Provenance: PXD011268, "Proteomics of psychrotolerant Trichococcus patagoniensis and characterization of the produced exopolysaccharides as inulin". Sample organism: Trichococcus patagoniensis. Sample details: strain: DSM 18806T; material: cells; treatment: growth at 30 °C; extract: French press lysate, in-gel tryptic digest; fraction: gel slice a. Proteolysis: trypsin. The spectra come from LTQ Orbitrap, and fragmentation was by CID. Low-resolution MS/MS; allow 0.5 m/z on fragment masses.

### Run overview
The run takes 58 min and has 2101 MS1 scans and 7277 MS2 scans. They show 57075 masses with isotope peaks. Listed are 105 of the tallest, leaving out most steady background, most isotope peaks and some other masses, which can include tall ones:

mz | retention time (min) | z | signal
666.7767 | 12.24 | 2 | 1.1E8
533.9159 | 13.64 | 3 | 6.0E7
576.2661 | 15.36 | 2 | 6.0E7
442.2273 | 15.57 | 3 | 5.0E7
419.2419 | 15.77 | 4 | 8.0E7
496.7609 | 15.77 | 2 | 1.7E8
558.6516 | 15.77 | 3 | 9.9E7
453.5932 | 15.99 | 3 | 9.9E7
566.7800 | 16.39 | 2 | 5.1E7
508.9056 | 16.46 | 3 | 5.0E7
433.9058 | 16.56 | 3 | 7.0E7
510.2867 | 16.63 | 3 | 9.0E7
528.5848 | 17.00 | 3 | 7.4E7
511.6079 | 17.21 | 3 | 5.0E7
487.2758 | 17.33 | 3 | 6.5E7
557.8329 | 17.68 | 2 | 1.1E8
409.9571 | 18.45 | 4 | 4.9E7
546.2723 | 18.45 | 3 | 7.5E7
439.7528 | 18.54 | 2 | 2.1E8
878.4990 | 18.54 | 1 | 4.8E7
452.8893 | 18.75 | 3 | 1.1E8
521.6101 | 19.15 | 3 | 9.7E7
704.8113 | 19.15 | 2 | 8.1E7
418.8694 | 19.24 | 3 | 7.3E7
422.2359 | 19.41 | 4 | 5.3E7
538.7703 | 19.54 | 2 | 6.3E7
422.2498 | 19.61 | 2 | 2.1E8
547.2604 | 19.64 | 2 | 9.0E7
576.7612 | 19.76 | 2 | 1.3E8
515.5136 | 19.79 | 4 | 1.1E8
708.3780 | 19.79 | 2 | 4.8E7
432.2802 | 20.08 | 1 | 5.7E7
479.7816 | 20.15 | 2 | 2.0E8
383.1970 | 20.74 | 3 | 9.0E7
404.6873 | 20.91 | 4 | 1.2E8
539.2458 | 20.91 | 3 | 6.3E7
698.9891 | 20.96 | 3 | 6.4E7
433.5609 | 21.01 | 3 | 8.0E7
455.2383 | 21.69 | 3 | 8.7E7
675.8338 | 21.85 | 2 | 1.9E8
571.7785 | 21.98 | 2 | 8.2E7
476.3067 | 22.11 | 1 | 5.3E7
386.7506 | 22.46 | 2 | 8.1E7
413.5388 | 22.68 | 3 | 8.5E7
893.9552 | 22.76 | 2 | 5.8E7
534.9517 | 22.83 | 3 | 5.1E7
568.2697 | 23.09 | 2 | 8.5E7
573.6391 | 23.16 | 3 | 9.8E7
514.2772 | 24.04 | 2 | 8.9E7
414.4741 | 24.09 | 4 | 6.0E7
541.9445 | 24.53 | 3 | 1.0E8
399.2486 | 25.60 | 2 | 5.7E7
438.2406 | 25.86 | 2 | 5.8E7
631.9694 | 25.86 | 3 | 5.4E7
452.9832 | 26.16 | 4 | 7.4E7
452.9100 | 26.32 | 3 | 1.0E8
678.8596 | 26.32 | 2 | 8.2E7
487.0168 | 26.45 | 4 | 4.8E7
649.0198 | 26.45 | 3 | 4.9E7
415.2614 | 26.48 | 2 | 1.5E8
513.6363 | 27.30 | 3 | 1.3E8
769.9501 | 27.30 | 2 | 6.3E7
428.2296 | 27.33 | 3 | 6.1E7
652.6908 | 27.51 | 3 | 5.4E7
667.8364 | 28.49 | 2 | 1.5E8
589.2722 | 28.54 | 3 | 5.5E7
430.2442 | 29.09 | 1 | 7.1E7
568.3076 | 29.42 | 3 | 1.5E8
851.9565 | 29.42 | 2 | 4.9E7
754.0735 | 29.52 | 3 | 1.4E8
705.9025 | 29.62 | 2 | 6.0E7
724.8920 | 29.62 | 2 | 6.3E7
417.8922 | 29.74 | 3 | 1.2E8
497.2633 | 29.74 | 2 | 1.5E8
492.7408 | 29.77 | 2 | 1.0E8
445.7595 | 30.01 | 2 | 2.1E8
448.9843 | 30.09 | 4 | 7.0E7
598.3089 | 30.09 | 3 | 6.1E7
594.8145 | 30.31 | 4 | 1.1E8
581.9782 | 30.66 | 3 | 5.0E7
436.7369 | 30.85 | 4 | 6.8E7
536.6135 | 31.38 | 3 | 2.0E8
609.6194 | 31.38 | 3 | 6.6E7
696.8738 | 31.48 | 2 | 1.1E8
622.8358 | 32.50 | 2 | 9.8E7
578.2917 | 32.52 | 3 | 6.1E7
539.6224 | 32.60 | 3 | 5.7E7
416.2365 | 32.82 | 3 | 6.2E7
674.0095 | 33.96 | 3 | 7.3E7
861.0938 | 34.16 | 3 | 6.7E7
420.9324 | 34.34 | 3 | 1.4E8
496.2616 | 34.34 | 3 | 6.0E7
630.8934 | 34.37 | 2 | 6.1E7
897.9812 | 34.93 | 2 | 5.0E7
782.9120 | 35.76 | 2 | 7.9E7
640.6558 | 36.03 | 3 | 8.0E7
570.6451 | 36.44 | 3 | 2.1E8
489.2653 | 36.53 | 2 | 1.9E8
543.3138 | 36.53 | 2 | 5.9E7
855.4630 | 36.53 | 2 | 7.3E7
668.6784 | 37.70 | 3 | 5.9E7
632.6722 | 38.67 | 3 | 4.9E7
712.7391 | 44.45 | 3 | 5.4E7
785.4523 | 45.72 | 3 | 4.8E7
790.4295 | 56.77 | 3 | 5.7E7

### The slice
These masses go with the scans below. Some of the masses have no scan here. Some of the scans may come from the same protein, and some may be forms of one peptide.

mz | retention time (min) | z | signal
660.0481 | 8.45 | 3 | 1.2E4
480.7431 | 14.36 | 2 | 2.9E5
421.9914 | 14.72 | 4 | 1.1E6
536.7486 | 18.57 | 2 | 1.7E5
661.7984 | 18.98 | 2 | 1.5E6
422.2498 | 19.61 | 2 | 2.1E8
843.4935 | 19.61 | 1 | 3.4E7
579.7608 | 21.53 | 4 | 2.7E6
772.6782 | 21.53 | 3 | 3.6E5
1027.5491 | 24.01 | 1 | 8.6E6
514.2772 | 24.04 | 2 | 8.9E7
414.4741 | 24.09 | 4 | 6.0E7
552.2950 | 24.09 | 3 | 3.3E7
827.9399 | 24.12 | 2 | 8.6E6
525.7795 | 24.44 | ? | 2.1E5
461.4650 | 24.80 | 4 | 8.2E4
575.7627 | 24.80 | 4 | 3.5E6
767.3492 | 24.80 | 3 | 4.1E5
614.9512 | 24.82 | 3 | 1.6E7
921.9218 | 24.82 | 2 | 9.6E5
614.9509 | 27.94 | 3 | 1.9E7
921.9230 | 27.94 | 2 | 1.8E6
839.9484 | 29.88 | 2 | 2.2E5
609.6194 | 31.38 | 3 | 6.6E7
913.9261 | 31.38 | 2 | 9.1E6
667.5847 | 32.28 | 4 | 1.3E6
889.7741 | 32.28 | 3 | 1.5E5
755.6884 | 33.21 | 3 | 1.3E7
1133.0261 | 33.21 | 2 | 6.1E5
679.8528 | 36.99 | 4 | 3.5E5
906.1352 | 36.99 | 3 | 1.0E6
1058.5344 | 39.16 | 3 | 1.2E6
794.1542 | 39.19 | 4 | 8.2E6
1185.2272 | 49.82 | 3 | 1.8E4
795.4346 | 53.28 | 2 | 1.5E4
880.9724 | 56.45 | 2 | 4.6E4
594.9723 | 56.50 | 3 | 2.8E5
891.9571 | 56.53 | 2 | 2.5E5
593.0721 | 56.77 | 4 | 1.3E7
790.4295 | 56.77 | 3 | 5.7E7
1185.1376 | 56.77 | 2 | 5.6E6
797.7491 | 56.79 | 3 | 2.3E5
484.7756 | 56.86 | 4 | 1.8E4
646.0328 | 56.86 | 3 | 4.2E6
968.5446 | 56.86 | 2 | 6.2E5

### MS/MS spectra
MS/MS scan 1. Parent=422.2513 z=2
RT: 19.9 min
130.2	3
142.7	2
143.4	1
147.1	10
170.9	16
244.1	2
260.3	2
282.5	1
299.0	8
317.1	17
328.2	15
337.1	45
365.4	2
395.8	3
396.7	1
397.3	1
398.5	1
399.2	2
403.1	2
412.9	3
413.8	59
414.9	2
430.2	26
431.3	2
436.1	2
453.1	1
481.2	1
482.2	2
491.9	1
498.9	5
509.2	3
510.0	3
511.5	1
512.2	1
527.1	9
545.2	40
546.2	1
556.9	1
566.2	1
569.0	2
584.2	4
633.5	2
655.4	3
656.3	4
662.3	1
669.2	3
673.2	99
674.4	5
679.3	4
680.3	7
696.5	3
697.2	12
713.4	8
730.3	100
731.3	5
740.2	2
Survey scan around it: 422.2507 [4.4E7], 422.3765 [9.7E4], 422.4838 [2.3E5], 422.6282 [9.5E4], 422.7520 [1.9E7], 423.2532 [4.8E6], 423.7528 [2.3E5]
Shortlist: {"LGQDIGIK": "near certain, 99%"}
From: Aldehyde-alcohol dehydrogenase (C8U37_1337, A0A2T5I843)
Explained peaks: 730.3 (y7); 673.2 (y6); 337.1 (y6²⁺); 545.2 (y5); 430.2 (y4); 317.1 (y3); 170.9 (b2); 328.2 (y6-H2O²⁺); 697.2 (b7); 147.1 (y1); 527.1 (b5); 680.3 (b7-NH3); 731.3 (y7 13C); 679.3 (b7-H2O); 656.3 (y6-NH3); 584.2 (b6); 509.2 (b5-H2O); 669.2 (a7); 431.3 (y4 13C); 546.2 (y5 13C)

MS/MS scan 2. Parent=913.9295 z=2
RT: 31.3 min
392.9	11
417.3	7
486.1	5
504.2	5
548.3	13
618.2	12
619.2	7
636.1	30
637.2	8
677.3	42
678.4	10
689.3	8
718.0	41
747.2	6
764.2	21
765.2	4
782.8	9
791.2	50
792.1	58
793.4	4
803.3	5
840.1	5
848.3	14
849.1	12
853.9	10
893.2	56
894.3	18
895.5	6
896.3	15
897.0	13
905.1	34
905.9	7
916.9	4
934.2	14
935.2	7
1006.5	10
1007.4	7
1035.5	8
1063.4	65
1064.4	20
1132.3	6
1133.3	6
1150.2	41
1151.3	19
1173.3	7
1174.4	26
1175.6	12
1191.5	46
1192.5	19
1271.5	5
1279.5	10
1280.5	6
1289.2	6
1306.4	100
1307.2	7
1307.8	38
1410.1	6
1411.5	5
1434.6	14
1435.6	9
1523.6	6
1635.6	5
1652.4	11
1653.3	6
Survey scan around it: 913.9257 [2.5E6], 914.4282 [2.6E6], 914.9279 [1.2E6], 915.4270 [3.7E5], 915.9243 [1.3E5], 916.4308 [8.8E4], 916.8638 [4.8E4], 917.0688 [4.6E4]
Shortlist: {"MNFKDQGITDEMLER": "near certain, 99%"}
From: Aldehyde-alcohol dehydrogenase (C8U37_1337, A0A2T5I843)
Explained peaks: 1306.4 (y11); 1063.4 (y9); 792.1 (y6); 893.2 (y7); 791.2 (y13²⁺); 1191.5 (y10); 677.3 (y5); 1150.2 (b10); 718.0 (y12²⁺); 905.1 (precursor-H2O²⁺); 636.1 (b5); 1174.4 (y10-NH3); 764.2 (b6); 1064.4 (y9 13C); 1192.5 (y10 13C); 1151.3 (b10 13C); 894.3 (y7 13C); 848.3 (y14²⁺); 934.2 (b8); 1434.6 (y12); 548.3 (y4); 618.2 (b5-H2O); 1175.6 (y10-NH3 13C); 1652.4 (b14); 392.9 (b3); 678.4 (y5 13C); 1006.5 (y8); 1279.5 (b11); 1435.6 (y12 13C); 637.2 (b5 13C); 1035.5 (b9); 935.2 (b8 13C); 417.3 (y3); 747.2 (b6-NH3); 1133.3 (b10-NH3); 1132.3 (b10-H2O); 1653.3 (b14 13C); 1280.5 (b11 13C); 1523.6 (b13); 1635.6 (b14-NH3); 504.2 (b4-NH3); 803.3 (b7-H2O); 765.2 (b6 13C)

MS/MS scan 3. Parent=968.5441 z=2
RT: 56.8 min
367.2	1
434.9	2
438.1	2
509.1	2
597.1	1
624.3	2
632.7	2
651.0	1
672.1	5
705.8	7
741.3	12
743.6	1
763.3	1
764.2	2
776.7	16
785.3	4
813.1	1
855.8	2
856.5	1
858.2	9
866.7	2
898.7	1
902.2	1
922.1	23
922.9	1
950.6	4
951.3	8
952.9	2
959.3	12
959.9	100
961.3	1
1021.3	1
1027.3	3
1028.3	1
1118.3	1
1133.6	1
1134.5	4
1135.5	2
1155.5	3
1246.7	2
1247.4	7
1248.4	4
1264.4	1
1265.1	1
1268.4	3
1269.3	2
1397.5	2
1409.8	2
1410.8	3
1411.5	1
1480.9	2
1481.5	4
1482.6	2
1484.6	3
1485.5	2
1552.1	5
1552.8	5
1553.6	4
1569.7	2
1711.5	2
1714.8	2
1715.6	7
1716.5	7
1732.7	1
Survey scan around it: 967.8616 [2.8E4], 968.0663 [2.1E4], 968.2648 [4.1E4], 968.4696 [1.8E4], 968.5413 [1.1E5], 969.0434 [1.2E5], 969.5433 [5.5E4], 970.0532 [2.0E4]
Shortlist: {"QPLISELKEIIYAAYKG": "near certain, 99%"}
From: Aldehyde-alcohol dehydrogenase (C8U37_1337, A0A2T5I843)
Explained peaks: 922.1 (b16-H2O²⁺); 776.7 (b14-NH3²⁺ or b14-H2O²⁺); 741.3 (b13-NH3²⁺ or b13-H2O²⁺); 959.3 (precursor-H2O²⁺); 858.2 (b15-H2O²⁺ or b15-NH3²⁺); 1716.5 (b15-NH3 13C); 1247.4 (b11-NH3); 1715.6 (b15-NH3); 1552.8 (b14-NH3); 672.1 (y6); 785.3 (y7); 1248.4 (b11-NH3 13C); 1553.6 (b14-NH3 13C); 1481.5 (b13-NH3); 1134.5 (b10-NH3); 1484.6 (y13); 1268.4 (y11); 1027.3 (y9); 1155.5 (y10); 1410.8 (b12-NH3); 1482.6 (b13-NH3 13C); 1135.5 (b10-NH3 13C); 434.9 (b4-NH3); 1246.7 (b11-H2O); 855.8 (y15²⁺); 1269.3 (y11 13C); 1485.5 (y13 13C); 1028.3 (y9 13C)

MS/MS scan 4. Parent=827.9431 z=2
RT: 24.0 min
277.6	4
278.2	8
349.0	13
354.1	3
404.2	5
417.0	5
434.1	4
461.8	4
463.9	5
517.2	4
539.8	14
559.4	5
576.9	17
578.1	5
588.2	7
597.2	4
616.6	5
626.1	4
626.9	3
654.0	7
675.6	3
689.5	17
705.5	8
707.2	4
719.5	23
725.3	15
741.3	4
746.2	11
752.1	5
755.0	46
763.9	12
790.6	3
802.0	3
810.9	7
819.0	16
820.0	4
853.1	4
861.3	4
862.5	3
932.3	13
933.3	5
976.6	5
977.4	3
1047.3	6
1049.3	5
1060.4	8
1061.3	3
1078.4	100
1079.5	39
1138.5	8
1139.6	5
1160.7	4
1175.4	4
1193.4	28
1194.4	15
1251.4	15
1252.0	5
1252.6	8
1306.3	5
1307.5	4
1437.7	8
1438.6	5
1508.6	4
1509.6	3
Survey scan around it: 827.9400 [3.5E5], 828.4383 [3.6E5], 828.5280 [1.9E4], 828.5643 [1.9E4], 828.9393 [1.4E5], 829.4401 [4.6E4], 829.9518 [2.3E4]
Shortlist: {"YNAIDPQKHALWAK": "near certain, 99%"}
From: Aldehyde-alcohol dehydrogenase (C8U37_1337, A0A2T5I843)
Explained peaks: 1078.4 (y9); 755.0 (b13²⁺); 1079.5 (y9 13C); 1193.4 (y10); 719.5 (b12²⁺); 576.9 (b5); 689.5 (y12²⁺); 819.0 (precursor-H2O²⁺); 725.3 (y6); 1194.4 (y10 13C); 1251.4 (b11); 539.8 (y9²⁺); 349.0 (b3); 1437.7 (b12); 1138.5 (b10); 588.2 (y5); 578.1 (b5 13C); 404.2 (y3); 1049.3 (b9-H2O); 1438.6 (b12 13C); 1139.6 (b10 13C); 517.2 (y4); 434.1 (a4); 1508.6 (b13); 597.2 (y10²⁺); 1175.4 (y10-H2O); 707.2 (y6-H2O); 1509.6 (b13 13C)

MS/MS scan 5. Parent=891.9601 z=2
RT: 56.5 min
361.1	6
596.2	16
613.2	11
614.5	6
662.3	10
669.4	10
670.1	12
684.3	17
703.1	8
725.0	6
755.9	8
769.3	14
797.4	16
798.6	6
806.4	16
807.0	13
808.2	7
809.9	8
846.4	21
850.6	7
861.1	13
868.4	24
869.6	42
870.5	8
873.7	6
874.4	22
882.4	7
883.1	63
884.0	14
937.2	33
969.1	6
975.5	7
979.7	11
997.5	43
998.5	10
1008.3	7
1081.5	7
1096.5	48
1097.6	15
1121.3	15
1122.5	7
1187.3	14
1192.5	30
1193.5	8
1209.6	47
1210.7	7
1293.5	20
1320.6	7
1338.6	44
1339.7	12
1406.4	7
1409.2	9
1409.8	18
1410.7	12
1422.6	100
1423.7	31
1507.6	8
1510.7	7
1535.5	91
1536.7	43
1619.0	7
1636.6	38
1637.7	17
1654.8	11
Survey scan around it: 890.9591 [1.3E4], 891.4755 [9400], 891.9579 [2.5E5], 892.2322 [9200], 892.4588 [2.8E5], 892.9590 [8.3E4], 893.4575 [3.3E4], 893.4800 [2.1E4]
Shortlist: {"GNTTAELVEALATEITK, carrying a sodium ion in place of a proton (+21.982 Da) at an undetermined site": "very likely, 90%"}
From: Aldehyde-alcohol dehydrogenase (C8U37_1337, A0A2T5I843)
Explained peaks: 1422.6 (b14); 1535.5 (b15); 883.1 (precursor-H2O²⁺); 1338.6 (y12); 1536.7 (b15 13C); 1636.6 (b16); 937.2 (b9); 1423.7 (b14 13C); 1192.5 (b12); 846.4 (y8); 1293.5 (b13); 1409.8 (y13); 1637.7 (b16 13C); 797.4 (y15-H2O²⁺); 596.2 (b6); 806.4 (y15²⁺); 1121.3 (b11); 1410.7 (y13 13C); 1339.7 (y12 13C); 670.1 (y12²⁺); 662.3 (y6); 1507.6 (a15); 755.9 (y14²⁺); 1193.5 (b12 13C); 1008.3 (b10); 1510.7 (y14); 1320.6 (y12-H2O); 975.5 (y9); 361.1 (y3)

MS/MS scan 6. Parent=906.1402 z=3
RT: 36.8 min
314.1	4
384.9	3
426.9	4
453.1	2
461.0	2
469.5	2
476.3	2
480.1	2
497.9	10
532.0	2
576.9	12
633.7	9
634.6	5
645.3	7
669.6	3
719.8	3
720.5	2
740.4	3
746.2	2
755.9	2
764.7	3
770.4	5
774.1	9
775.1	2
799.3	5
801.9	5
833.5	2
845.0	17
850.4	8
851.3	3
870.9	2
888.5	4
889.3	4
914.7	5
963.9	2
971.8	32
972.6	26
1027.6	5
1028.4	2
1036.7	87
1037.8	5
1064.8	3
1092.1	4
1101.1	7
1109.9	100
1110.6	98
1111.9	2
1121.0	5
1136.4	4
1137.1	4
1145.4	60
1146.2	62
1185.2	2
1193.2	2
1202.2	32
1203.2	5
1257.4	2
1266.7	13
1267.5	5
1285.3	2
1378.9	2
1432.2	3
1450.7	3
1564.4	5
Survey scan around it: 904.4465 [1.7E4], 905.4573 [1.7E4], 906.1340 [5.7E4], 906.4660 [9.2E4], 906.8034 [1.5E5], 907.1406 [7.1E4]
Shortlist: {"LAELAFEDQC(cam)TTANPKQPLISELK": "near certain, 99%"}
From: Aldehyde-alcohol dehydrogenase (C8U37_1337, A0A2T5I843)
Explained peaks: 1109.9 (y19²⁺); 1036.7 (y18²⁺); 1145.4 (y20²⁺); 971.8 (y17²⁺); 1202.2 (y21²⁺); 845.0 (y22³⁺); 1266.7 (y22²⁺ or y11); 576.9 (y10²⁺); 497.9 (b5); 774.1 (b7); 633.7 (y11²⁺); 850.4 (y15²⁺); 645.3 (b6); 770.4 (y14²⁺); 1121.0 (b20²⁺); 1564.4 (b14); 799.3 (y7); 1136.4 (y20-H2O²⁺); 314.1 (b3); 426.9 (b4); 719.8 (y13²⁺); 775.1 (b7 13C)

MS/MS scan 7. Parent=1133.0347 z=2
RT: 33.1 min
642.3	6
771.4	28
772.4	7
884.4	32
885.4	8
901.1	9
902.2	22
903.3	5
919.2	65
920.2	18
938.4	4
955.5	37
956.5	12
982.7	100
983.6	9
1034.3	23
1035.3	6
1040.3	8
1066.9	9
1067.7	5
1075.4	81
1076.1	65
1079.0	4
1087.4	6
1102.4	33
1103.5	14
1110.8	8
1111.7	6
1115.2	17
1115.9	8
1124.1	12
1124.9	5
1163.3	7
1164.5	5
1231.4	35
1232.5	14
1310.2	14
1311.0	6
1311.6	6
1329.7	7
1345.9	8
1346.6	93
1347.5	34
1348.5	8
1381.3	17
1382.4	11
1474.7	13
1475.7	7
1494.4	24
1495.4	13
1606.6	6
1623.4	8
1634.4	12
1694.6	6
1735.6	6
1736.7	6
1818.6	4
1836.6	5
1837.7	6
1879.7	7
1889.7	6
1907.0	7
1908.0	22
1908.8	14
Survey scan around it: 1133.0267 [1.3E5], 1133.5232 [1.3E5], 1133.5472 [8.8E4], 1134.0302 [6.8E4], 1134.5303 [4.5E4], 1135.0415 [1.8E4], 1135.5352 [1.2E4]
Shortlist: {"DADRLAELAFEDQC(cam)TTANPK": "near certain, 99%"}
From: Aldehyde-alcohol dehydrogenase (C8U37_1337, A0A2T5I843)
Explained peaks: 982.7 (y17²⁺); 1346.6 (b12); 1075.4 (y19²⁺); 919.2 (y8); 955.5 (b9); 1231.4 (b11); 1347.5 (b12 13C); 1102.4 (b10); 884.4 (b8); 771.4 (b7); 1494.4 (y13); 1034.3 (y9); 1908.0 (b17); 902.2 (y8-NH3); 920.2 (y8 13C); 1381.3 (y12); 1310.2 (y11); 1232.5 (b11 13C); 1908.8 (b17 13C); 1103.5 (b10 13C); 1474.7 (b13); 1495.4 (y13 13C); 1124.1 (precursor-H2O²⁺); 956.5 (b9 13C); 1634.4 (b14); 1382.4 (y12 13C); 1040.3 (y18²⁺); 885.4 (b8 13C); 1879.7 (a17); 772.4 (b7 13C); 1475.7 (b13 13C); 1163.3 (y10); 1311.0 (y11 13C); 1736.7 (b15 13C); 1694.6 (y15); 1735.6 (b15); 1889.7 (b17-H2O); 1837.7 (b16 13C); 1035.3 (y9 13C); 642.3 (b6); 1836.6 (b16); 1164.5 (y10 13C); 903.3 (y8-NH3 13C); 1818.6 (b16-H2O); 938.4 (b9-NH3)

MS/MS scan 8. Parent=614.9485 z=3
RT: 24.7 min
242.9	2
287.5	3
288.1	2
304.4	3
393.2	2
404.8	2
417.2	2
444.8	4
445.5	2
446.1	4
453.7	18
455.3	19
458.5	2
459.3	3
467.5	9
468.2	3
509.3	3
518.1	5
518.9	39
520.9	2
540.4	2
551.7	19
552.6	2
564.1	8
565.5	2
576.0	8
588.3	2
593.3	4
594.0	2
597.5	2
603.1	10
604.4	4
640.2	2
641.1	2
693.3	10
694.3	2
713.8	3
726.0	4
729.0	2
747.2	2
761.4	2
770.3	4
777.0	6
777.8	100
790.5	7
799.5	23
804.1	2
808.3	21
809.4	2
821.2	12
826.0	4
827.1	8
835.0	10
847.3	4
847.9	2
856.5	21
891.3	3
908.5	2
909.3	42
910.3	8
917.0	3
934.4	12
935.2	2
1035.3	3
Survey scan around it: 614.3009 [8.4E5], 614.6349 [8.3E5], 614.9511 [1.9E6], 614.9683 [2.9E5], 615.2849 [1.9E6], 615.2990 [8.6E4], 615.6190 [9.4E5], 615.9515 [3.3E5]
Against scan 2, the neutral mass is about 15.98 Da heavier. The peaks in common include scan 2's b8 and y3. Moved by the same mass, divided by the ion's charge: scan 2's y4 to 564.1, y5 to 693.3, y6 to 808.3, y7 to 909.3, y12²⁺ to 726.0.
Shortlist: {"MNFKDQGITDEM(ox)LER": "near certain, 99%"}
From: Aldehyde-alcohol dehydrogenase (C8U37_1337, A0A2T5I843)
Explained peaks: 909.3 (y7); 799.5 (y13²⁺); 808.3 (y6); 856.5 (y14²⁺); 455.3 (y7²⁺); 821.2 (b7); 934.4 (b8); 693.3 (y5); 835.0 (b14²⁺); 467.5 (b8²⁺); 564.1 (y4); 910.3 (y7 13C); 518.1 (b9²⁺); 770.3 (b13²⁺); 604.4 (y10²⁺); 726.0 (y12²⁺); 891.3 (y7-H2O); 713.8 (b12²⁺); 417.2 (y3); 935.2 (b8 13C); 809.4 (y6 13C); 640.2 (b11²⁺); 694.3 (y5 13C)

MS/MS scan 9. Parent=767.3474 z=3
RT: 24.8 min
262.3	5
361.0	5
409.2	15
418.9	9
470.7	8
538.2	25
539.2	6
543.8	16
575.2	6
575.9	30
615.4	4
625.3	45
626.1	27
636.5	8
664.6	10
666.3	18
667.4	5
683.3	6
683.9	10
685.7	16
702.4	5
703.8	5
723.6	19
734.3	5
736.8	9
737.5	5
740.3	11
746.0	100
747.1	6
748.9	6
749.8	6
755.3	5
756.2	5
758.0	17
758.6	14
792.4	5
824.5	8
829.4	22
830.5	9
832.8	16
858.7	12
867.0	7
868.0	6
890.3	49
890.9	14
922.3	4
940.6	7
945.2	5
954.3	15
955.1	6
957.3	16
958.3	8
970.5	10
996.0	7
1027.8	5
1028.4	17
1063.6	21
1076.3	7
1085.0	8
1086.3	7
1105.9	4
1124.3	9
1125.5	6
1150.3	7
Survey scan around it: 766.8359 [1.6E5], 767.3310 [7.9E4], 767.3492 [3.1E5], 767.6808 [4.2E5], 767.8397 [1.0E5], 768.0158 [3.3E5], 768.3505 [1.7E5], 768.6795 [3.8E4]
Relative to scan 8, the neutral mass is about 457.20 Da heavier. Moved by the same mass, divided by the ion's charge: scan 8's b14²⁺ to 1063.6 (b18²⁺ here), y7²⁺ to 683.9 (y11²⁺ here), y10²⁺ to 832.8 (y14²⁺ here), y12²⁺ to 954.3 (y16²⁺ here), y13²⁺ to 1028.4 (y17²⁺ here).
Shortlist: {"MNFKDQGITDEM(ox)LERDADR": "near certain, 99%"}
From: Aldehyde-alcohol dehydrogenase (C8U37_1337, A0A2T5I843)
Explained peaks: 890.3 (y15²⁺); 575.9 (y9²⁺ or b10²⁺); 1063.6 (b18²⁺); 1028.4 (y17²⁺); 685.7 (y17³⁺); 832.8 (y14²⁺); 954.3 (y16²⁺); 740.3 (y12²⁺); 683.9 (y11²⁺); 970.5 (b16²⁺); 636.5 (b5); 1085.0 (y18²⁺); 361.0 (y3)

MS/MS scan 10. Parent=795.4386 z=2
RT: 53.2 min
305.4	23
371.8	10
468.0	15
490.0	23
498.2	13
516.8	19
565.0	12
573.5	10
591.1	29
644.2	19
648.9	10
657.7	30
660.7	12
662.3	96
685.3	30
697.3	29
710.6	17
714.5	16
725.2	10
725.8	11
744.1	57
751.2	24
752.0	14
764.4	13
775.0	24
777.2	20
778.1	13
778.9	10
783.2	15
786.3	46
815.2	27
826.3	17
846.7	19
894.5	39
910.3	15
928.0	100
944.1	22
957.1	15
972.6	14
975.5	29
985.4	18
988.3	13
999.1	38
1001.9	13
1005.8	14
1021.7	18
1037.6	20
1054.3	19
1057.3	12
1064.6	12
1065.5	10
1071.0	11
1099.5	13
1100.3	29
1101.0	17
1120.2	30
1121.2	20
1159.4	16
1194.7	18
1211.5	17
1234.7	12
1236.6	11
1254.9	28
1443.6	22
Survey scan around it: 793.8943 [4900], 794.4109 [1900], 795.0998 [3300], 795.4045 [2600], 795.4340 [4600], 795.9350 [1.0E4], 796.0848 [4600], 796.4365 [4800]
Against scan 5, the neutral mass is about 193.04 Da lighter. The peaks in common include that scan's y6 and y9. Moved by the same mass: scan 5's b9 to 744.1 (b7 here), b10 to 815.2 (b8 here), b11 to 928.0 (b9 here), b12 to 999.1 (b10 here), b13 to 1100.3 (b11 here).
Shortlist: {"TTAELVEALATEITK": "near certain, 99%"}
From: Aldehyde-alcohol dehydrogenase (C8U37_1337, A0A2T5I843)
Explained peaks: 928.0 (b9); 662.3 (y6); 744.1 (b7); 786.3 (precursor-H2O²⁺); 999.1 (b10); 685.3 (y13-H2O²⁺); 975.5 (y9); 591.1 (y5); 1100.3 (b11); 815.2 (b8); 775.0 (y7); 490.0 (y4); 1443.6 (b14); 644.2 (y6-H2O); 1211.5 (b12-H2O); 910.3 (b9-H2O); 1057.3 (y10-NH3)

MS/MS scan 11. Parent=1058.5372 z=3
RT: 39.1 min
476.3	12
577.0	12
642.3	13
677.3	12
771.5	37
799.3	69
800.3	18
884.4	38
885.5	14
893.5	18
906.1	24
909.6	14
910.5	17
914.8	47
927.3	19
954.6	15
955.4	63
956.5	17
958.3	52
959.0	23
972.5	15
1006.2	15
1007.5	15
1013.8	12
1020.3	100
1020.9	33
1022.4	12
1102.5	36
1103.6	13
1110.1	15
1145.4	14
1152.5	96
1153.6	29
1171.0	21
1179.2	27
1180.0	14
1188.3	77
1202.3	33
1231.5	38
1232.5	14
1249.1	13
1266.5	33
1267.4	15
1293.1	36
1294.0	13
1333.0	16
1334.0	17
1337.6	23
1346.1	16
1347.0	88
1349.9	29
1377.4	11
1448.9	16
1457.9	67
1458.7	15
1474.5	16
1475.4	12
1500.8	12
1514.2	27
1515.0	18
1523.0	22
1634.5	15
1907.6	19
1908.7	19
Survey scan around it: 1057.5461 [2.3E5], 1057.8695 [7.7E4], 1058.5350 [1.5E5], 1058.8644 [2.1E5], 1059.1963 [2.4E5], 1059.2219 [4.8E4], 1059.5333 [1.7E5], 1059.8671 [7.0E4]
Relative to scan 6, the neutral mass is about 457.19 Da heavier. Shared peaks include scan 6's y7, y10²⁺, y19²⁺, y20²⁺ and y21²⁺. Shifted by that mass: that scan's b3 to 771.5 (b7 here), b4 to 884.4 (b8 here), b5 to 955.4 (b9 here), b6 to 1102.5 (b10 here), b7 to 1231.5 (b11 here).
Shortlist: {"DADRLAELAFEDQC(cam)TTANPKQPLISELK": "near certain, 99%"}
From: Aldehyde-alcohol dehydrogenase (C8U37_1337, A0A2T5I843)
Explained peaks: 1020.3 (y27³⁺); 1152.5 (y10); 1188.3 (b21²⁺); 799.3 (y7); 1457.9 (b26²⁺); 955.4 (b9); 958.3 (y25³⁺); 914.8 (y16²⁺); 1231.5 (b11); 884.4 (b8); 771.5 (b7); 1293.1 (b23²⁺); 1102.5 (b10); 1266.5 (y11 or y22²⁺); 1202.3 (y21²⁺); 1153.6 (y10 13C); 1349.9 (b24²⁺ or y24-H2O²⁺); 1179.2 (b21-H2O²⁺); 1514.2 (b27²⁺); 1337.6 (y12); 927.3 (y8 or a9); 1908.7 (b17 13C); 1907.6 (b17); 800.3 (y7 13C); 910.5 (y8-NH3 or b16-NH3²⁺); 956.5 (b9 13C); 1448.9 (b26-H2O²⁺); 1474.5 (b13); 1634.5 (b14); 954.6 (b17²⁺); 1110.1 (y19²⁺); 885.5 (b8 13C); 1145.4 (y20²⁺); 1232.5 (b11 13C); 1103.6 (b10 13C); 642.3 (b6); 577.0 (y10²⁺); 1475.4 (b13 13C); 476.3 (y4)

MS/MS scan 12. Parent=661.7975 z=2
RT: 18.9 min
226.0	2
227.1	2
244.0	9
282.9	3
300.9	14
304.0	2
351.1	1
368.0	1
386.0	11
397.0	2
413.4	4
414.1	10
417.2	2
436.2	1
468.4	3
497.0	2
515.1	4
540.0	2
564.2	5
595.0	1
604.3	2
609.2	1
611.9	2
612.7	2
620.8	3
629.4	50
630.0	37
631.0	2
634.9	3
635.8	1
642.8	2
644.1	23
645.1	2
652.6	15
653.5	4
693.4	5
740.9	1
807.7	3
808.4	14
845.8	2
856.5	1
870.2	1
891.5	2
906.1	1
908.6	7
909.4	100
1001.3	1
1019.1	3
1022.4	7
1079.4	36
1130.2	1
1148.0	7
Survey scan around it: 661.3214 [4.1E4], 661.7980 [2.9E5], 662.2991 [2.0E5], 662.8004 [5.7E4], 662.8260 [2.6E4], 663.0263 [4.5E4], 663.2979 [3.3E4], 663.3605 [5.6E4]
Against scan 8, this peptide measures about 520.24 Da lighter. Recurring here: scan 8's y3, y4, y6 and y7. Moved by the same mass: that scan's b7 to 300.9 (b3 here), b8 to 414.1 (b4 here).
Shortlist: {"DQGITDEM(ox)LER": "near certain, 99%"}
From: Aldehyde-alcohol dehydrogenase (C8U37_1337, A0A2T5I843)
Explained peaks: 909.4 (y7); 630.0 (b6); 1079.4 (y9); 652.6 (precursor-H2O²⁺); 808.4 (y6); 300.9 (b3); 386.0 (a4); 414.1 (b4); 244.0 (b2); 1022.4 (y8); 564.2 (y4); 515.1 (b5); 282.9 (b3-H2O); 417.2 (y3); 631.0 (b6 13C); 497.0 (b5-H2O); 304.0 (y2)

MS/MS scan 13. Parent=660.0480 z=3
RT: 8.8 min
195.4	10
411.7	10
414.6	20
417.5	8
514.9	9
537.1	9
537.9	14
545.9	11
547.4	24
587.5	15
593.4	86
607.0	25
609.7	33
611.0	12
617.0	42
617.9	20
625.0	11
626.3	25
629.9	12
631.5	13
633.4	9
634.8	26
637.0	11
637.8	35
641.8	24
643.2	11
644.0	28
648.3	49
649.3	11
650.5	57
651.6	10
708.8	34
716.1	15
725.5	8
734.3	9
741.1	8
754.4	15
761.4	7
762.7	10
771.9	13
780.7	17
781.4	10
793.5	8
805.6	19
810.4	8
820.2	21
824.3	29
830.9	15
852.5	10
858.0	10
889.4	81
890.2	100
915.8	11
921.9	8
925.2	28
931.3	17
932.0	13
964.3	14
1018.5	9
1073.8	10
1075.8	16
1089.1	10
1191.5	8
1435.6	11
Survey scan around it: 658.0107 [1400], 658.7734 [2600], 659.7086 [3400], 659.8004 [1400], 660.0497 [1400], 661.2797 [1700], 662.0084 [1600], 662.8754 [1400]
Shortlist: no reliable match

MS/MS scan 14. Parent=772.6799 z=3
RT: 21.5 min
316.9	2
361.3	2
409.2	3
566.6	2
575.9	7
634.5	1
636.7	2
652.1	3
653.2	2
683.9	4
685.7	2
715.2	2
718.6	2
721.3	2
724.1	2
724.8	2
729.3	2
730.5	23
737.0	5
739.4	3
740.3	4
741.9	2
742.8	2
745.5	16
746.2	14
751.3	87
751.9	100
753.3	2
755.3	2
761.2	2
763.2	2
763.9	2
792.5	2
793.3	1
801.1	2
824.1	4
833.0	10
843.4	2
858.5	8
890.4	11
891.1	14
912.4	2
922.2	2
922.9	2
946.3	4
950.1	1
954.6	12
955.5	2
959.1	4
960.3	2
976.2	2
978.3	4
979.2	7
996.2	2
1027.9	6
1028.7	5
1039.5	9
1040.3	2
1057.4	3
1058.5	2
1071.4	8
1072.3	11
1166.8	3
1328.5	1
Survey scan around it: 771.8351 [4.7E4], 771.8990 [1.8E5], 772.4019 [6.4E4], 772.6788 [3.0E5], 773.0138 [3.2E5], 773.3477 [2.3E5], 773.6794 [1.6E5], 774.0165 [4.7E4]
Compared with scan 9, this peptide measures about 16.00 Da heavier. Recurring here: that scan's y3, y11²⁺, y12²⁺, y14²⁺, y15²⁺ and y16²⁺. Shifted by that mass, divided by the ion's charge: that scan's b5 to 652.1, b18²⁺ to 1071.4.
Shortlist: {"M(ox)NFKDQGITDEM(ox)LERDADR": "near certain, 99%"}
From: Aldehyde-alcohol dehydrogenase (C8U37_1337, A0A2T5I843)
Explained peaks: 954.6 (y16²⁺); 890.4 (y15²⁺); 833.0 (y14²⁺); 1071.4 (b18²⁺); 575.9 (y9²⁺); 1027.9 (y17²⁺); 740.3 (y12²⁺); 683.9 (y11²⁺); 409.2 (b3); 652.1 (b5); 761.2 (y6); 361.3 (y3)

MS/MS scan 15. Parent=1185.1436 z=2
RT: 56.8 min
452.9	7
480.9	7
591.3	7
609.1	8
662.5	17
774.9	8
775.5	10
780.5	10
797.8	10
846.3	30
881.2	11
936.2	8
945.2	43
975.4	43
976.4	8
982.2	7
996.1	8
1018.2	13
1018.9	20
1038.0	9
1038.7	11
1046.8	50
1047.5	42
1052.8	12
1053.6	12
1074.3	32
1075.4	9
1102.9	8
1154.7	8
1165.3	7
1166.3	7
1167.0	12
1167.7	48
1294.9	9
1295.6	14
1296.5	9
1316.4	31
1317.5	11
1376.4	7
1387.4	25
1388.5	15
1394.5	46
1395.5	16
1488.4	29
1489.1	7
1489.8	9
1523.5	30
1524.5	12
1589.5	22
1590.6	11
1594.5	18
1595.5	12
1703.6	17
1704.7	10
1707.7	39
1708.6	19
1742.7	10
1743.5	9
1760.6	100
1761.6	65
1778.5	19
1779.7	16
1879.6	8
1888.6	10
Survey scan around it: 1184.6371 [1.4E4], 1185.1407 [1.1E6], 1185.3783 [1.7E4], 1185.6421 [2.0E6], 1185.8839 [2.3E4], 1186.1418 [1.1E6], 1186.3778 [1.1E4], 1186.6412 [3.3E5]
Compared with scan 10, this peptide measures about 779.41 Da heavier. Recurring here: scan 10's y9. Shifted by that mass: scan 10's b7 to 1523.5 (b14 here), b8 to 1594.5 (b15 here), b9 to 1707.7 (b16 here), b10 to 1778.5 (b17 here), b11 to 1879.6 (b18 here).
Shortlist: {"YLGFKGNTTAELVEALATEITK": "near certain, 99%"}
From: Aldehyde-alcohol dehydrogenase (C8U37_1337, A0A2T5I843)
Explained peaks: 1760.6 (y17); 1761.6 (y17 13C); 1046.8 (y20²⁺); 1394.5 (b13); 975.4 (y9); 945.2 (y18²⁺); 1707.7 (b16); 1074.3 (y10); 1316.4 (y12); 1523.5 (b14); 846.3 (y8); 1488.4 (y14); 1387.4 (y13); 1589.5 (y15); 1708.6 (b16 13C); 1778.5 (b17); 1594.5 (b15); 1703.6 (y16); 1395.5 (b13 13C); 1388.5 (y13 13C); 1295.6 (b12); 1018.2 (y19²⁺); 1595.5 (b15 13C); 1524.5 (b14 13C); 1317.5 (y12 13C); 881.2 (b8); 1590.6 (y15 13C); 1704.7 (y16 13C); 797.8 (b15²⁺); 1742.7 (y17-H2O); 1888.6 (y18); 1743.5 (y17-H2O 13C); 1038.0 (y20-H2O²⁺); 1296.5 (b12 13C); 1075.4 (y10 13C); 976.4 (y9 13C); 1879.6 (b18); 609.1 (b5); 452.9 (a4); 982.2 (b9); 480.9 (b4); 1376.4 (b13-H2O); 1165.3 (b11-NH3)

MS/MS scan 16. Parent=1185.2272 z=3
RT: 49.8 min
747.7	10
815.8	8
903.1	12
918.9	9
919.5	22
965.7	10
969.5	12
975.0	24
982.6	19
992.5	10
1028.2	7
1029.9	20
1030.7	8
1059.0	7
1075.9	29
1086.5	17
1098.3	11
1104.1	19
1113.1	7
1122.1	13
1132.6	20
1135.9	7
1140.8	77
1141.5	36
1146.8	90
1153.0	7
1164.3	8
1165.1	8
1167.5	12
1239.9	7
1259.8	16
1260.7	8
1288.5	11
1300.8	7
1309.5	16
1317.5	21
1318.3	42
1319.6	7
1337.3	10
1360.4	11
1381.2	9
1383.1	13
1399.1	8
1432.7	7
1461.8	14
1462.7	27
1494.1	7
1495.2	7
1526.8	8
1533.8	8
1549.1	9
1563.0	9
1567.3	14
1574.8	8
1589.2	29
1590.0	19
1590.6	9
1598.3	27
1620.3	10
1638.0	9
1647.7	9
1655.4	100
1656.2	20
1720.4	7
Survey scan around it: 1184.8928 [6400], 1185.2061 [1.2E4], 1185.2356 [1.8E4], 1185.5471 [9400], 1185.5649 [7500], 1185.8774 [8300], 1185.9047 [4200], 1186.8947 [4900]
Shortlist: {"DQGITDEMLERDADRLAELAFEDQC(cam)TTANPK picked at isotope +1": "likely, 80%", "DQGITDEMLERDADRLAELAFEDQC(cam)TTAN(deam)PK": "long shot, 5%"}
Deamidation and a 13C precursor both add about 1 Da.
From: Aldehyde-alcohol dehydrogenase (C8U37_1337, A0A2T5I843)
Explained peaks for the first candidate: 1655.4 (y29²⁺ or b29²⁺); 1146.8 (y30³⁺); 1140.8 (y30-H2O³⁺); 1075.9 (y19²⁺); 1462.7 (y25²⁺); 1598.3 (b28²⁺); 919.5 (y8); 1132.6 (b10); 982.6 (y17²⁺); 1104.1 (b29³⁺ or y29³⁺); 1086.5 (b19²⁺); 1461.8 (b25²⁺); 1122.1 (b20²⁺); 1288.5 (b11); 965.7 (b17²⁺); 1563.0 (b27²⁺); 1113.1 (b20-H2O²⁺)

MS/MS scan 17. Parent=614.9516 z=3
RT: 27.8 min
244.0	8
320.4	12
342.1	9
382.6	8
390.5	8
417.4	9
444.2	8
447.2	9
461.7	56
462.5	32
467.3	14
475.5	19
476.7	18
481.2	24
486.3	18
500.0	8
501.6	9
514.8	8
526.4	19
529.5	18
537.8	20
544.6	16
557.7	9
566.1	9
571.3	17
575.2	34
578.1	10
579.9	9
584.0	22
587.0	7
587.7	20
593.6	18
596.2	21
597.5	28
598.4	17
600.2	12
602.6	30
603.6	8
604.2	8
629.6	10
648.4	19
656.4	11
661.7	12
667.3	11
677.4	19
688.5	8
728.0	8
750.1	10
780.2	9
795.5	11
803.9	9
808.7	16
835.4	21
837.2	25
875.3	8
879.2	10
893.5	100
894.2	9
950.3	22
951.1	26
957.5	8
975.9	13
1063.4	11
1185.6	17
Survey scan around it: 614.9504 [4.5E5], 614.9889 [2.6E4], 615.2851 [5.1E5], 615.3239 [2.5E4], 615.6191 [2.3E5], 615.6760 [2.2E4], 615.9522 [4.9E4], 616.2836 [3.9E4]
Relative to scan 2, the neutral mass is about 15.99 Da heavier. Shared peaks include scan 2's y5, y7 and y9. Moved by the same mass: scan 2's b6 to 780.2, b8 to 950.3.
Shortlist: {"M(ox)NFKDQGITDEMLER": "near certain, 99%"}
From: Aldehyde-alcohol dehydrogenase (C8U37_1337, A0A2T5I843)
Explained peaks: 893.5 (y7); 575.2 (b10-H2O²⁺ or b10-NH3²⁺); 837.2 (b7); 950.3 (b8); 584.0 (b10²⁺); 596.2 (y10²⁺); 648.4 (b11²⁺); 526.4 (b9²⁺); 677.4 (y5); 1063.4 (y9); 780.2 (b6); 566.1 (y14³⁺); 447.2 (y7²⁺); 390.5 (b6²⁺); 875.3 (y7-H2O); 244.0 (b2-H2O)

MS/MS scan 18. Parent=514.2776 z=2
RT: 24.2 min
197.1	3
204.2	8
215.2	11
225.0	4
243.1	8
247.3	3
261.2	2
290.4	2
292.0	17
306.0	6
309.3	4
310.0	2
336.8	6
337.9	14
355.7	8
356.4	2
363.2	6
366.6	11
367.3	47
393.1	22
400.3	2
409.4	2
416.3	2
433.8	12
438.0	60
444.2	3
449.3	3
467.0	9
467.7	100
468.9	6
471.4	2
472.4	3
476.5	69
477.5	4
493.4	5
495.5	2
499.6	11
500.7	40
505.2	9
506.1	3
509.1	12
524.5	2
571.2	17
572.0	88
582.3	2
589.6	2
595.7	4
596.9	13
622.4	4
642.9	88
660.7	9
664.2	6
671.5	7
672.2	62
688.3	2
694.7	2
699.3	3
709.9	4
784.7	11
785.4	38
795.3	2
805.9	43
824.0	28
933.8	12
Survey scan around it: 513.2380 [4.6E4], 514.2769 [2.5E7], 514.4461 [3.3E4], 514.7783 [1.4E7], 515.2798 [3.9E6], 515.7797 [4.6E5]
Shortlist: {"EIIYAAYKG": "near certain, 99%"}
From: Aldehyde-alcohol dehydrogenase (C8U37_1337, A0A2T5I843)
Explained peaks: 476.5 (b8²⁺); 672.2 (y6); 438.0 (y4); 367.3 (y3); 785.4 (y7); 393.1 (y7²⁺); 337.9 (b3-H2O); 509.1 (y5); 215.2 (a2); 505.2 (precursor-H2O²⁺); 243.1 (b2); 336.8 (y6²⁺); 225.0 (b2-H2O)

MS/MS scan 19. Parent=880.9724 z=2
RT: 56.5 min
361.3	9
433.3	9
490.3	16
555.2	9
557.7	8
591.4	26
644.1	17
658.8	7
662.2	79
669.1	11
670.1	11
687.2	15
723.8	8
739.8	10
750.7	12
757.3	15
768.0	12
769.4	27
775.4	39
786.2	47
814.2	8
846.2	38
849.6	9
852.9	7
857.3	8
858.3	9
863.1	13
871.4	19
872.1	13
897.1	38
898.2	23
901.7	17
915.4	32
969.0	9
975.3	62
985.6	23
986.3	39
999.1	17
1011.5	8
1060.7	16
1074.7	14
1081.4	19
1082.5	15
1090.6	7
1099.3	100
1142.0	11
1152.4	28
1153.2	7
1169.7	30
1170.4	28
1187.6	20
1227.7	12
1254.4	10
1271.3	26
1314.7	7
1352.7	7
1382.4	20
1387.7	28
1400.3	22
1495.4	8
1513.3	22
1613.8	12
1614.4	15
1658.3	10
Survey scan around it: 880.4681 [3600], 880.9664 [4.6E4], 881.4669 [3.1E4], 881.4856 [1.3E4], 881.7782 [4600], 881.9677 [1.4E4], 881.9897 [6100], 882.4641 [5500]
Compared with scan 5, the neutral mass is about 21.98 Da lighter. Recurring here: scan 5's y3, y6, y8 and y9. Shifted by that mass: scan 5's b9 to 915.4, b10 to 986.3, b11 to 1099.3, b12 to 1170.4, b13 to 1271.3.
Shortlist: {"GNTTAELVEALATEITK": "near certain, 99%"}
From: Aldehyde-alcohol dehydrogenase (C8U37_1337, A0A2T5I843)
Explained peaks: 1099.3 (b11); 662.2 (y6); 975.3 (y9); 786.2 (b8); 986.3 (b10); 775.4 (y7); 897.1 (b9-H2O); 846.2 (y8); 915.4 (b9); 1387.7 (y13); 1170.4 (b12); 1152.4 (b12-H2O); 1271.3 (b13); 1382.4 (b14-H2O); 1187.6 (y11); 1081.4 (b11-H2O); 644.1 (y6-H2O); 490.3 (y4); 687.2 (b7); 1082.5 (b11-H2O 13C); 757.3 (y7-H2O); 1614.4 (b16); 872.1 (precursor-H2O²⁺); 670.1 (b7-NH3); 669.1 (b7-H2O); 1254.4 (b13-NH3); 361.3 (y3); 1495.4 (b15-H2O); 852.9 (y16²⁺); 658.8 (y12²⁺); 1153.2 (b12-NH3)

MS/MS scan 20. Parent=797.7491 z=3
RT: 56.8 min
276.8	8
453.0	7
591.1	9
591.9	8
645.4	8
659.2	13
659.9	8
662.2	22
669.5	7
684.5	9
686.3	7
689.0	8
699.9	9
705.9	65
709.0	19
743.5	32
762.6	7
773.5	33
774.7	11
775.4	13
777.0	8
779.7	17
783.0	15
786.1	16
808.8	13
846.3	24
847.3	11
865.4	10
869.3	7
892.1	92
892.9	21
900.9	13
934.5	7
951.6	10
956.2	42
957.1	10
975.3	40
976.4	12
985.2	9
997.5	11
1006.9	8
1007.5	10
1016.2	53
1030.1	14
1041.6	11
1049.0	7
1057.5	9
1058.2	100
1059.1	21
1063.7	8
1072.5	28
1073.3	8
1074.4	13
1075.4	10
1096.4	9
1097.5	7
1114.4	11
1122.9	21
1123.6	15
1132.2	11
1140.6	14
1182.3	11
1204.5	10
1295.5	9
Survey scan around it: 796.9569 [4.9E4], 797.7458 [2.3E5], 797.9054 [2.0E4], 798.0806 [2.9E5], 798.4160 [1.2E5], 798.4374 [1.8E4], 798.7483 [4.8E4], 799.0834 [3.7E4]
Relative to scan 15, the neutral mass is about 21.95 Da heavier. Recurring here: scan 15's y8, y9 and y10. Shifted by that mass, divided by the ion's charge: scan 15's b15²⁺ to 808.8, y18²⁺ to 956.2, y20²⁺ to 1058.2.
Shortlist: {"YLGFKGNTTAELVEALATEITK plus a sodium ion in place of a proton (+21.982 Da), site not determined": "very likely, 90%"}
From: Aldehyde-alcohol dehydrogenase (C8U37_1337, A0A2T5I843)
Explained peaks: 1058.2 (y20²⁺); 892.1 (y17²⁺); 705.9 (y20³⁺ or y13²⁺); 1016.2 (b19²⁺); 956.2 (y18²⁺); 975.3 (y9); 773.5 (b14²⁺); 743.5 (y21³⁺); 1072.5 (b20²⁺); 846.3 (y8); 662.2 (y6); 1122.9 (b21²⁺); 709.0 (b13²⁺); 900.9 (b17²⁺); 775.4 (y7); 808.8 (b15²⁺); 659.2 (b12²⁺); 1074.4 (y10); 976.4 (y9 13C); 847.3 (y8 13C); 1204.5 (b11); 951.6 (b18²⁺); 865.4 (b16²⁺); 1075.4 (y10 13C); 591.1 (y5); 699.9 (b13-H2O²⁺ or y20-H2O³⁺); 1006.9 (b19-H2O²⁺); 276.8 (b2); 1049.0 (y20-H2O²⁺); 453.0 (a4); 669.5 (y12²⁺)

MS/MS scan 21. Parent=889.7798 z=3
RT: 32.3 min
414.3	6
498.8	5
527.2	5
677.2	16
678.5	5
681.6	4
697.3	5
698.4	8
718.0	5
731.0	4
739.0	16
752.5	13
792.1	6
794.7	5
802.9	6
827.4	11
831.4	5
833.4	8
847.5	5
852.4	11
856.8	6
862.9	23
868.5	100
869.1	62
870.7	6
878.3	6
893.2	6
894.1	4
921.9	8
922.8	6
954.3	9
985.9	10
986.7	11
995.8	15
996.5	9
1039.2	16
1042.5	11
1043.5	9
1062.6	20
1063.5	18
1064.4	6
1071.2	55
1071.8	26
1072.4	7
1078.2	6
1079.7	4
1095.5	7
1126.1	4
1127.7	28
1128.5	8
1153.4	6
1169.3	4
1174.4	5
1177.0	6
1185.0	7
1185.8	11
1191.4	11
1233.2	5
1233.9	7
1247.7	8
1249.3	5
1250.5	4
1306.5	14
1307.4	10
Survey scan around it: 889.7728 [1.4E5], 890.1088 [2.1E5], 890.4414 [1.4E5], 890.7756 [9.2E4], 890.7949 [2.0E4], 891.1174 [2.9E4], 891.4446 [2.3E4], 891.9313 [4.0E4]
Compared with scan 17, the neutral mass is about 824.48 Da heavier. Shared peaks include that scan's y5. Shifted by that mass, divided by the ion's charge: that scan's b6²⁺ to 802.9 (b14²⁺ here), b10²⁺ to 995.8 (b18²⁺ here).
Shortlist: {"LGQDIGIKM(ox)NFKDQGITDEMLER": "near certain, 99%"}
From: Aldehyde-alcohol dehydrogenase (C8U37_1337, A0A2T5I843)
Explained peaks: 1071.2 (y18²⁺); 1127.7 (y19²⁺); 739.0 (b13²⁺); 677.2 (y5); 995.8 (b18²⁺); 1306.5 (y11); 852.4 (y22³⁺); 1042.5 (y17²⁺); 1191.4 (y10); 1307.4 (y11 13C); 985.9 (y16²⁺); 954.3 (b9-H2O); 921.9 (y15²⁺); 1185.0 (y20²⁺); 802.9 (b14²⁺); 831.4 (b15²⁺); 718.0 (y12²⁺); 697.3 (b7); 527.2 (b5); 1126.1 (b20²⁺)

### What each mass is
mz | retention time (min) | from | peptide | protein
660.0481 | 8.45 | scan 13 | no label | -
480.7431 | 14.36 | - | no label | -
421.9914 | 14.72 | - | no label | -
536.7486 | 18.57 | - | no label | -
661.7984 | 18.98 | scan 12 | DQGITDEM(ox)LER | Aldehyde-alcohol dehydrogenase (A0A2T5I843)
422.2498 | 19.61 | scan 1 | LGQDIGIK | Aldehyde-alcohol dehydrogenase (A0A2T5I843)
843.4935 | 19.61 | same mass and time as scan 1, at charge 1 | LGQDIGIK | Aldehyde-alcohol dehydrogenase (A0A2T5I843)
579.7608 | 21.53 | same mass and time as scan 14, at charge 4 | M(ox)NFKDQGITDEM(ox)LERDADR | Aldehyde-alcohol dehydrogenase (A0A2T5I843)
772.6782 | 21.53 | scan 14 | M(ox)NFKDQGITDEM(ox)LERDADR | Aldehyde-alcohol dehydrogenase (A0A2T5I843)
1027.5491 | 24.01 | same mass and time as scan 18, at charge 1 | EIIYAAYKG | Aldehyde-alcohol dehydrogenase (A0A2T5I843)
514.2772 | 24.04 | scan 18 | EIIYAAYKG | Aldehyde-alcohol dehydrogenase (A0A2T5I843)
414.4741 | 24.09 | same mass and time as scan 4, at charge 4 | YNAIDPQKHALWAK | Aldehyde-alcohol dehydrogenase (A0A2T5I843)
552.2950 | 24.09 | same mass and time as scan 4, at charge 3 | YNAIDPQKHALWAK | Aldehyde-alcohol dehydrogenase (A0A2T5I843)
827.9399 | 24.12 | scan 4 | YNAIDPQKHALWAK | Aldehyde-alcohol dehydrogenase (A0A2T5I843)
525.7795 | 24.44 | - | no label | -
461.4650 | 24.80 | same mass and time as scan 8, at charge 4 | MNFKDQGITDEM(ox)LER | Aldehyde-alcohol dehydrogenase (A0A2T5I843)
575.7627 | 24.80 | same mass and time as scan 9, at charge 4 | MNFKDQGITDEM(ox)LERDADR | Aldehyde-alcohol dehydrogenase (A0A2T5I843)
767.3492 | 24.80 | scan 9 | MNFKDQGITDEM(ox)LERDADR | Aldehyde-alcohol dehydrogenase (A0A2T5I843)
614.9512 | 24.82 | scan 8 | MNFKDQGITDEM(ox)LER | Aldehyde-alcohol dehydrogenase (A0A2T5I843)
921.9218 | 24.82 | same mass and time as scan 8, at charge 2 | MNFKDQGITDEM(ox)LER | Aldehyde-alcohol dehydrogenase (A0A2T5I843)
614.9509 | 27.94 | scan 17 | M(ox)NFKDQGITDEMLER | Aldehyde-alcohol dehydrogenase (A0A2T5I843)
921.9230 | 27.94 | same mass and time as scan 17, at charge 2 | M(ox)NFKDQGITDEMLER | Aldehyde-alcohol dehydrogenase (A0A2T5I843)
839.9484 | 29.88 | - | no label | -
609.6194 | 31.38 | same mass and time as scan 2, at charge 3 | MNFKDQGITDEMLER | Aldehyde-alcohol dehydrogenase (A0A2T5I843)
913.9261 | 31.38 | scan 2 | MNFKDQGITDEMLER | Aldehyde-alcohol dehydrogenase (A0A2T5I843)
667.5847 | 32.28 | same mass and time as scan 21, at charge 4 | LGQDIGIKM(ox)NFKDQGITDEMLER | Aldehyde-alcohol dehydrogenase (A0A2T5I843)
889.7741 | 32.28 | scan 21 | LGQDIGIKM(ox)NFKDQGITDEMLER | Aldehyde-alcohol dehydrogenase (A0A2T5I843)
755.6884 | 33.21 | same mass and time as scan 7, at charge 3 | DADRLAELAFEDQC(cam)TTANPK | Aldehyde-alcohol dehydrogenase (A0A2T5I843)
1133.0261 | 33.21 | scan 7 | DADRLAELAFEDQC(cam)TTANPK | Aldehyde-alcohol dehydrogenase (A0A2T5I843)
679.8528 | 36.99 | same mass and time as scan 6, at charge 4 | LAELAFEDQC(cam)TTANPKQPLISELK | Aldehyde-alcohol dehydrogenase (A0A2T5I843)
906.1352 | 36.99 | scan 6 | LAELAFEDQC(cam)TTANPKQPLISELK | Aldehyde-alcohol dehydrogenase (A0A2T5I843)
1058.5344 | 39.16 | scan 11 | DADRLAELAFEDQC(cam)TTANPKQPLISELK | Aldehyde-alcohol dehydrogenase (A0A2T5I843)
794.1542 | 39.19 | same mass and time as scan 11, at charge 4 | DADRLAELAFEDQC(cam)TTANPKQPLISELK | Aldehyde-alcohol dehydrogenase (A0A2T5I843)
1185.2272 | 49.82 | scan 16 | DQGITDEMLERDADRLAELAFEDQC(cam)TTANPK picked at isotope +1 (uncertain) | Aldehyde-alcohol dehydrogenase (A0A2T5I843)
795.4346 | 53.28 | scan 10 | TTAELVEALATEITK | Aldehyde-alcohol dehydrogenase (A0A2T5I843)
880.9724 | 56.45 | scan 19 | GNTTAELVEALATEITK | Aldehyde-alcohol dehydrogenase (A0A2T5I843)
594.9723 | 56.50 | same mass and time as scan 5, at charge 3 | GNTTAELVEALATEITK and a sodium ion in place of a proton (+21.982 Da), position not fixed by the fragments | Aldehyde-alcohol dehydrogenase (A0A2T5I843)
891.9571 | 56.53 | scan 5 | GNTTAELVEALATEITK plus a sodium ion in place of a proton (+21.982 Da), site not determined | Aldehyde-alcohol dehydrogenase (A0A2T5I843)
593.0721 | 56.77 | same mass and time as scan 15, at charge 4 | YLGFKGNTTAELVEALATEITK | Aldehyde-alcohol dehydrogenase (A0A2T5I843)
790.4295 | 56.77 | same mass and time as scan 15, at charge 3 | YLGFKGNTTAELVEALATEITK | Aldehyde-alcohol dehydrogenase (A0A2T5I843)
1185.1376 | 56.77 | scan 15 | YLGFKGNTTAELVEALATEITK | Aldehyde-alcohol dehydrogenase (A0A2T5I843)
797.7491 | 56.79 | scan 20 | YLGFKGNTTAELVEALATEITK + a sodium ion in place of a proton (+21.982 Da) (site open) | Aldehyde-alcohol dehydrogenase (A0A2T5I843)
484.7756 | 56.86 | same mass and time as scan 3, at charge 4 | QPLISELKEIIYAAYKG | Aldehyde-alcohol dehydrogenase (A0A2T5I843)
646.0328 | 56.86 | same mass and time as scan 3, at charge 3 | QPLISELKEIIYAAYKG | Aldehyde-alcohol dehydrogenase (A0A2T5I843)
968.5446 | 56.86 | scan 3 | QPLISELKEIIYAAYKG | Aldehyde-alcohol dehydrogenase (A0A2T5I843)

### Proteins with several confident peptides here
- Scans 1, 2, 3, 4, 5, 6, 7, 8, 9, 10, 11, 12, 14, 15, 16, 17, 18, 19, 20 and 21: 15 peptides of Aldehyde-alcohol dehydrogenase (C8U37_1337, A0A2T5I843). These scans cover residues 757-770 and 786-867 of its 867 residues.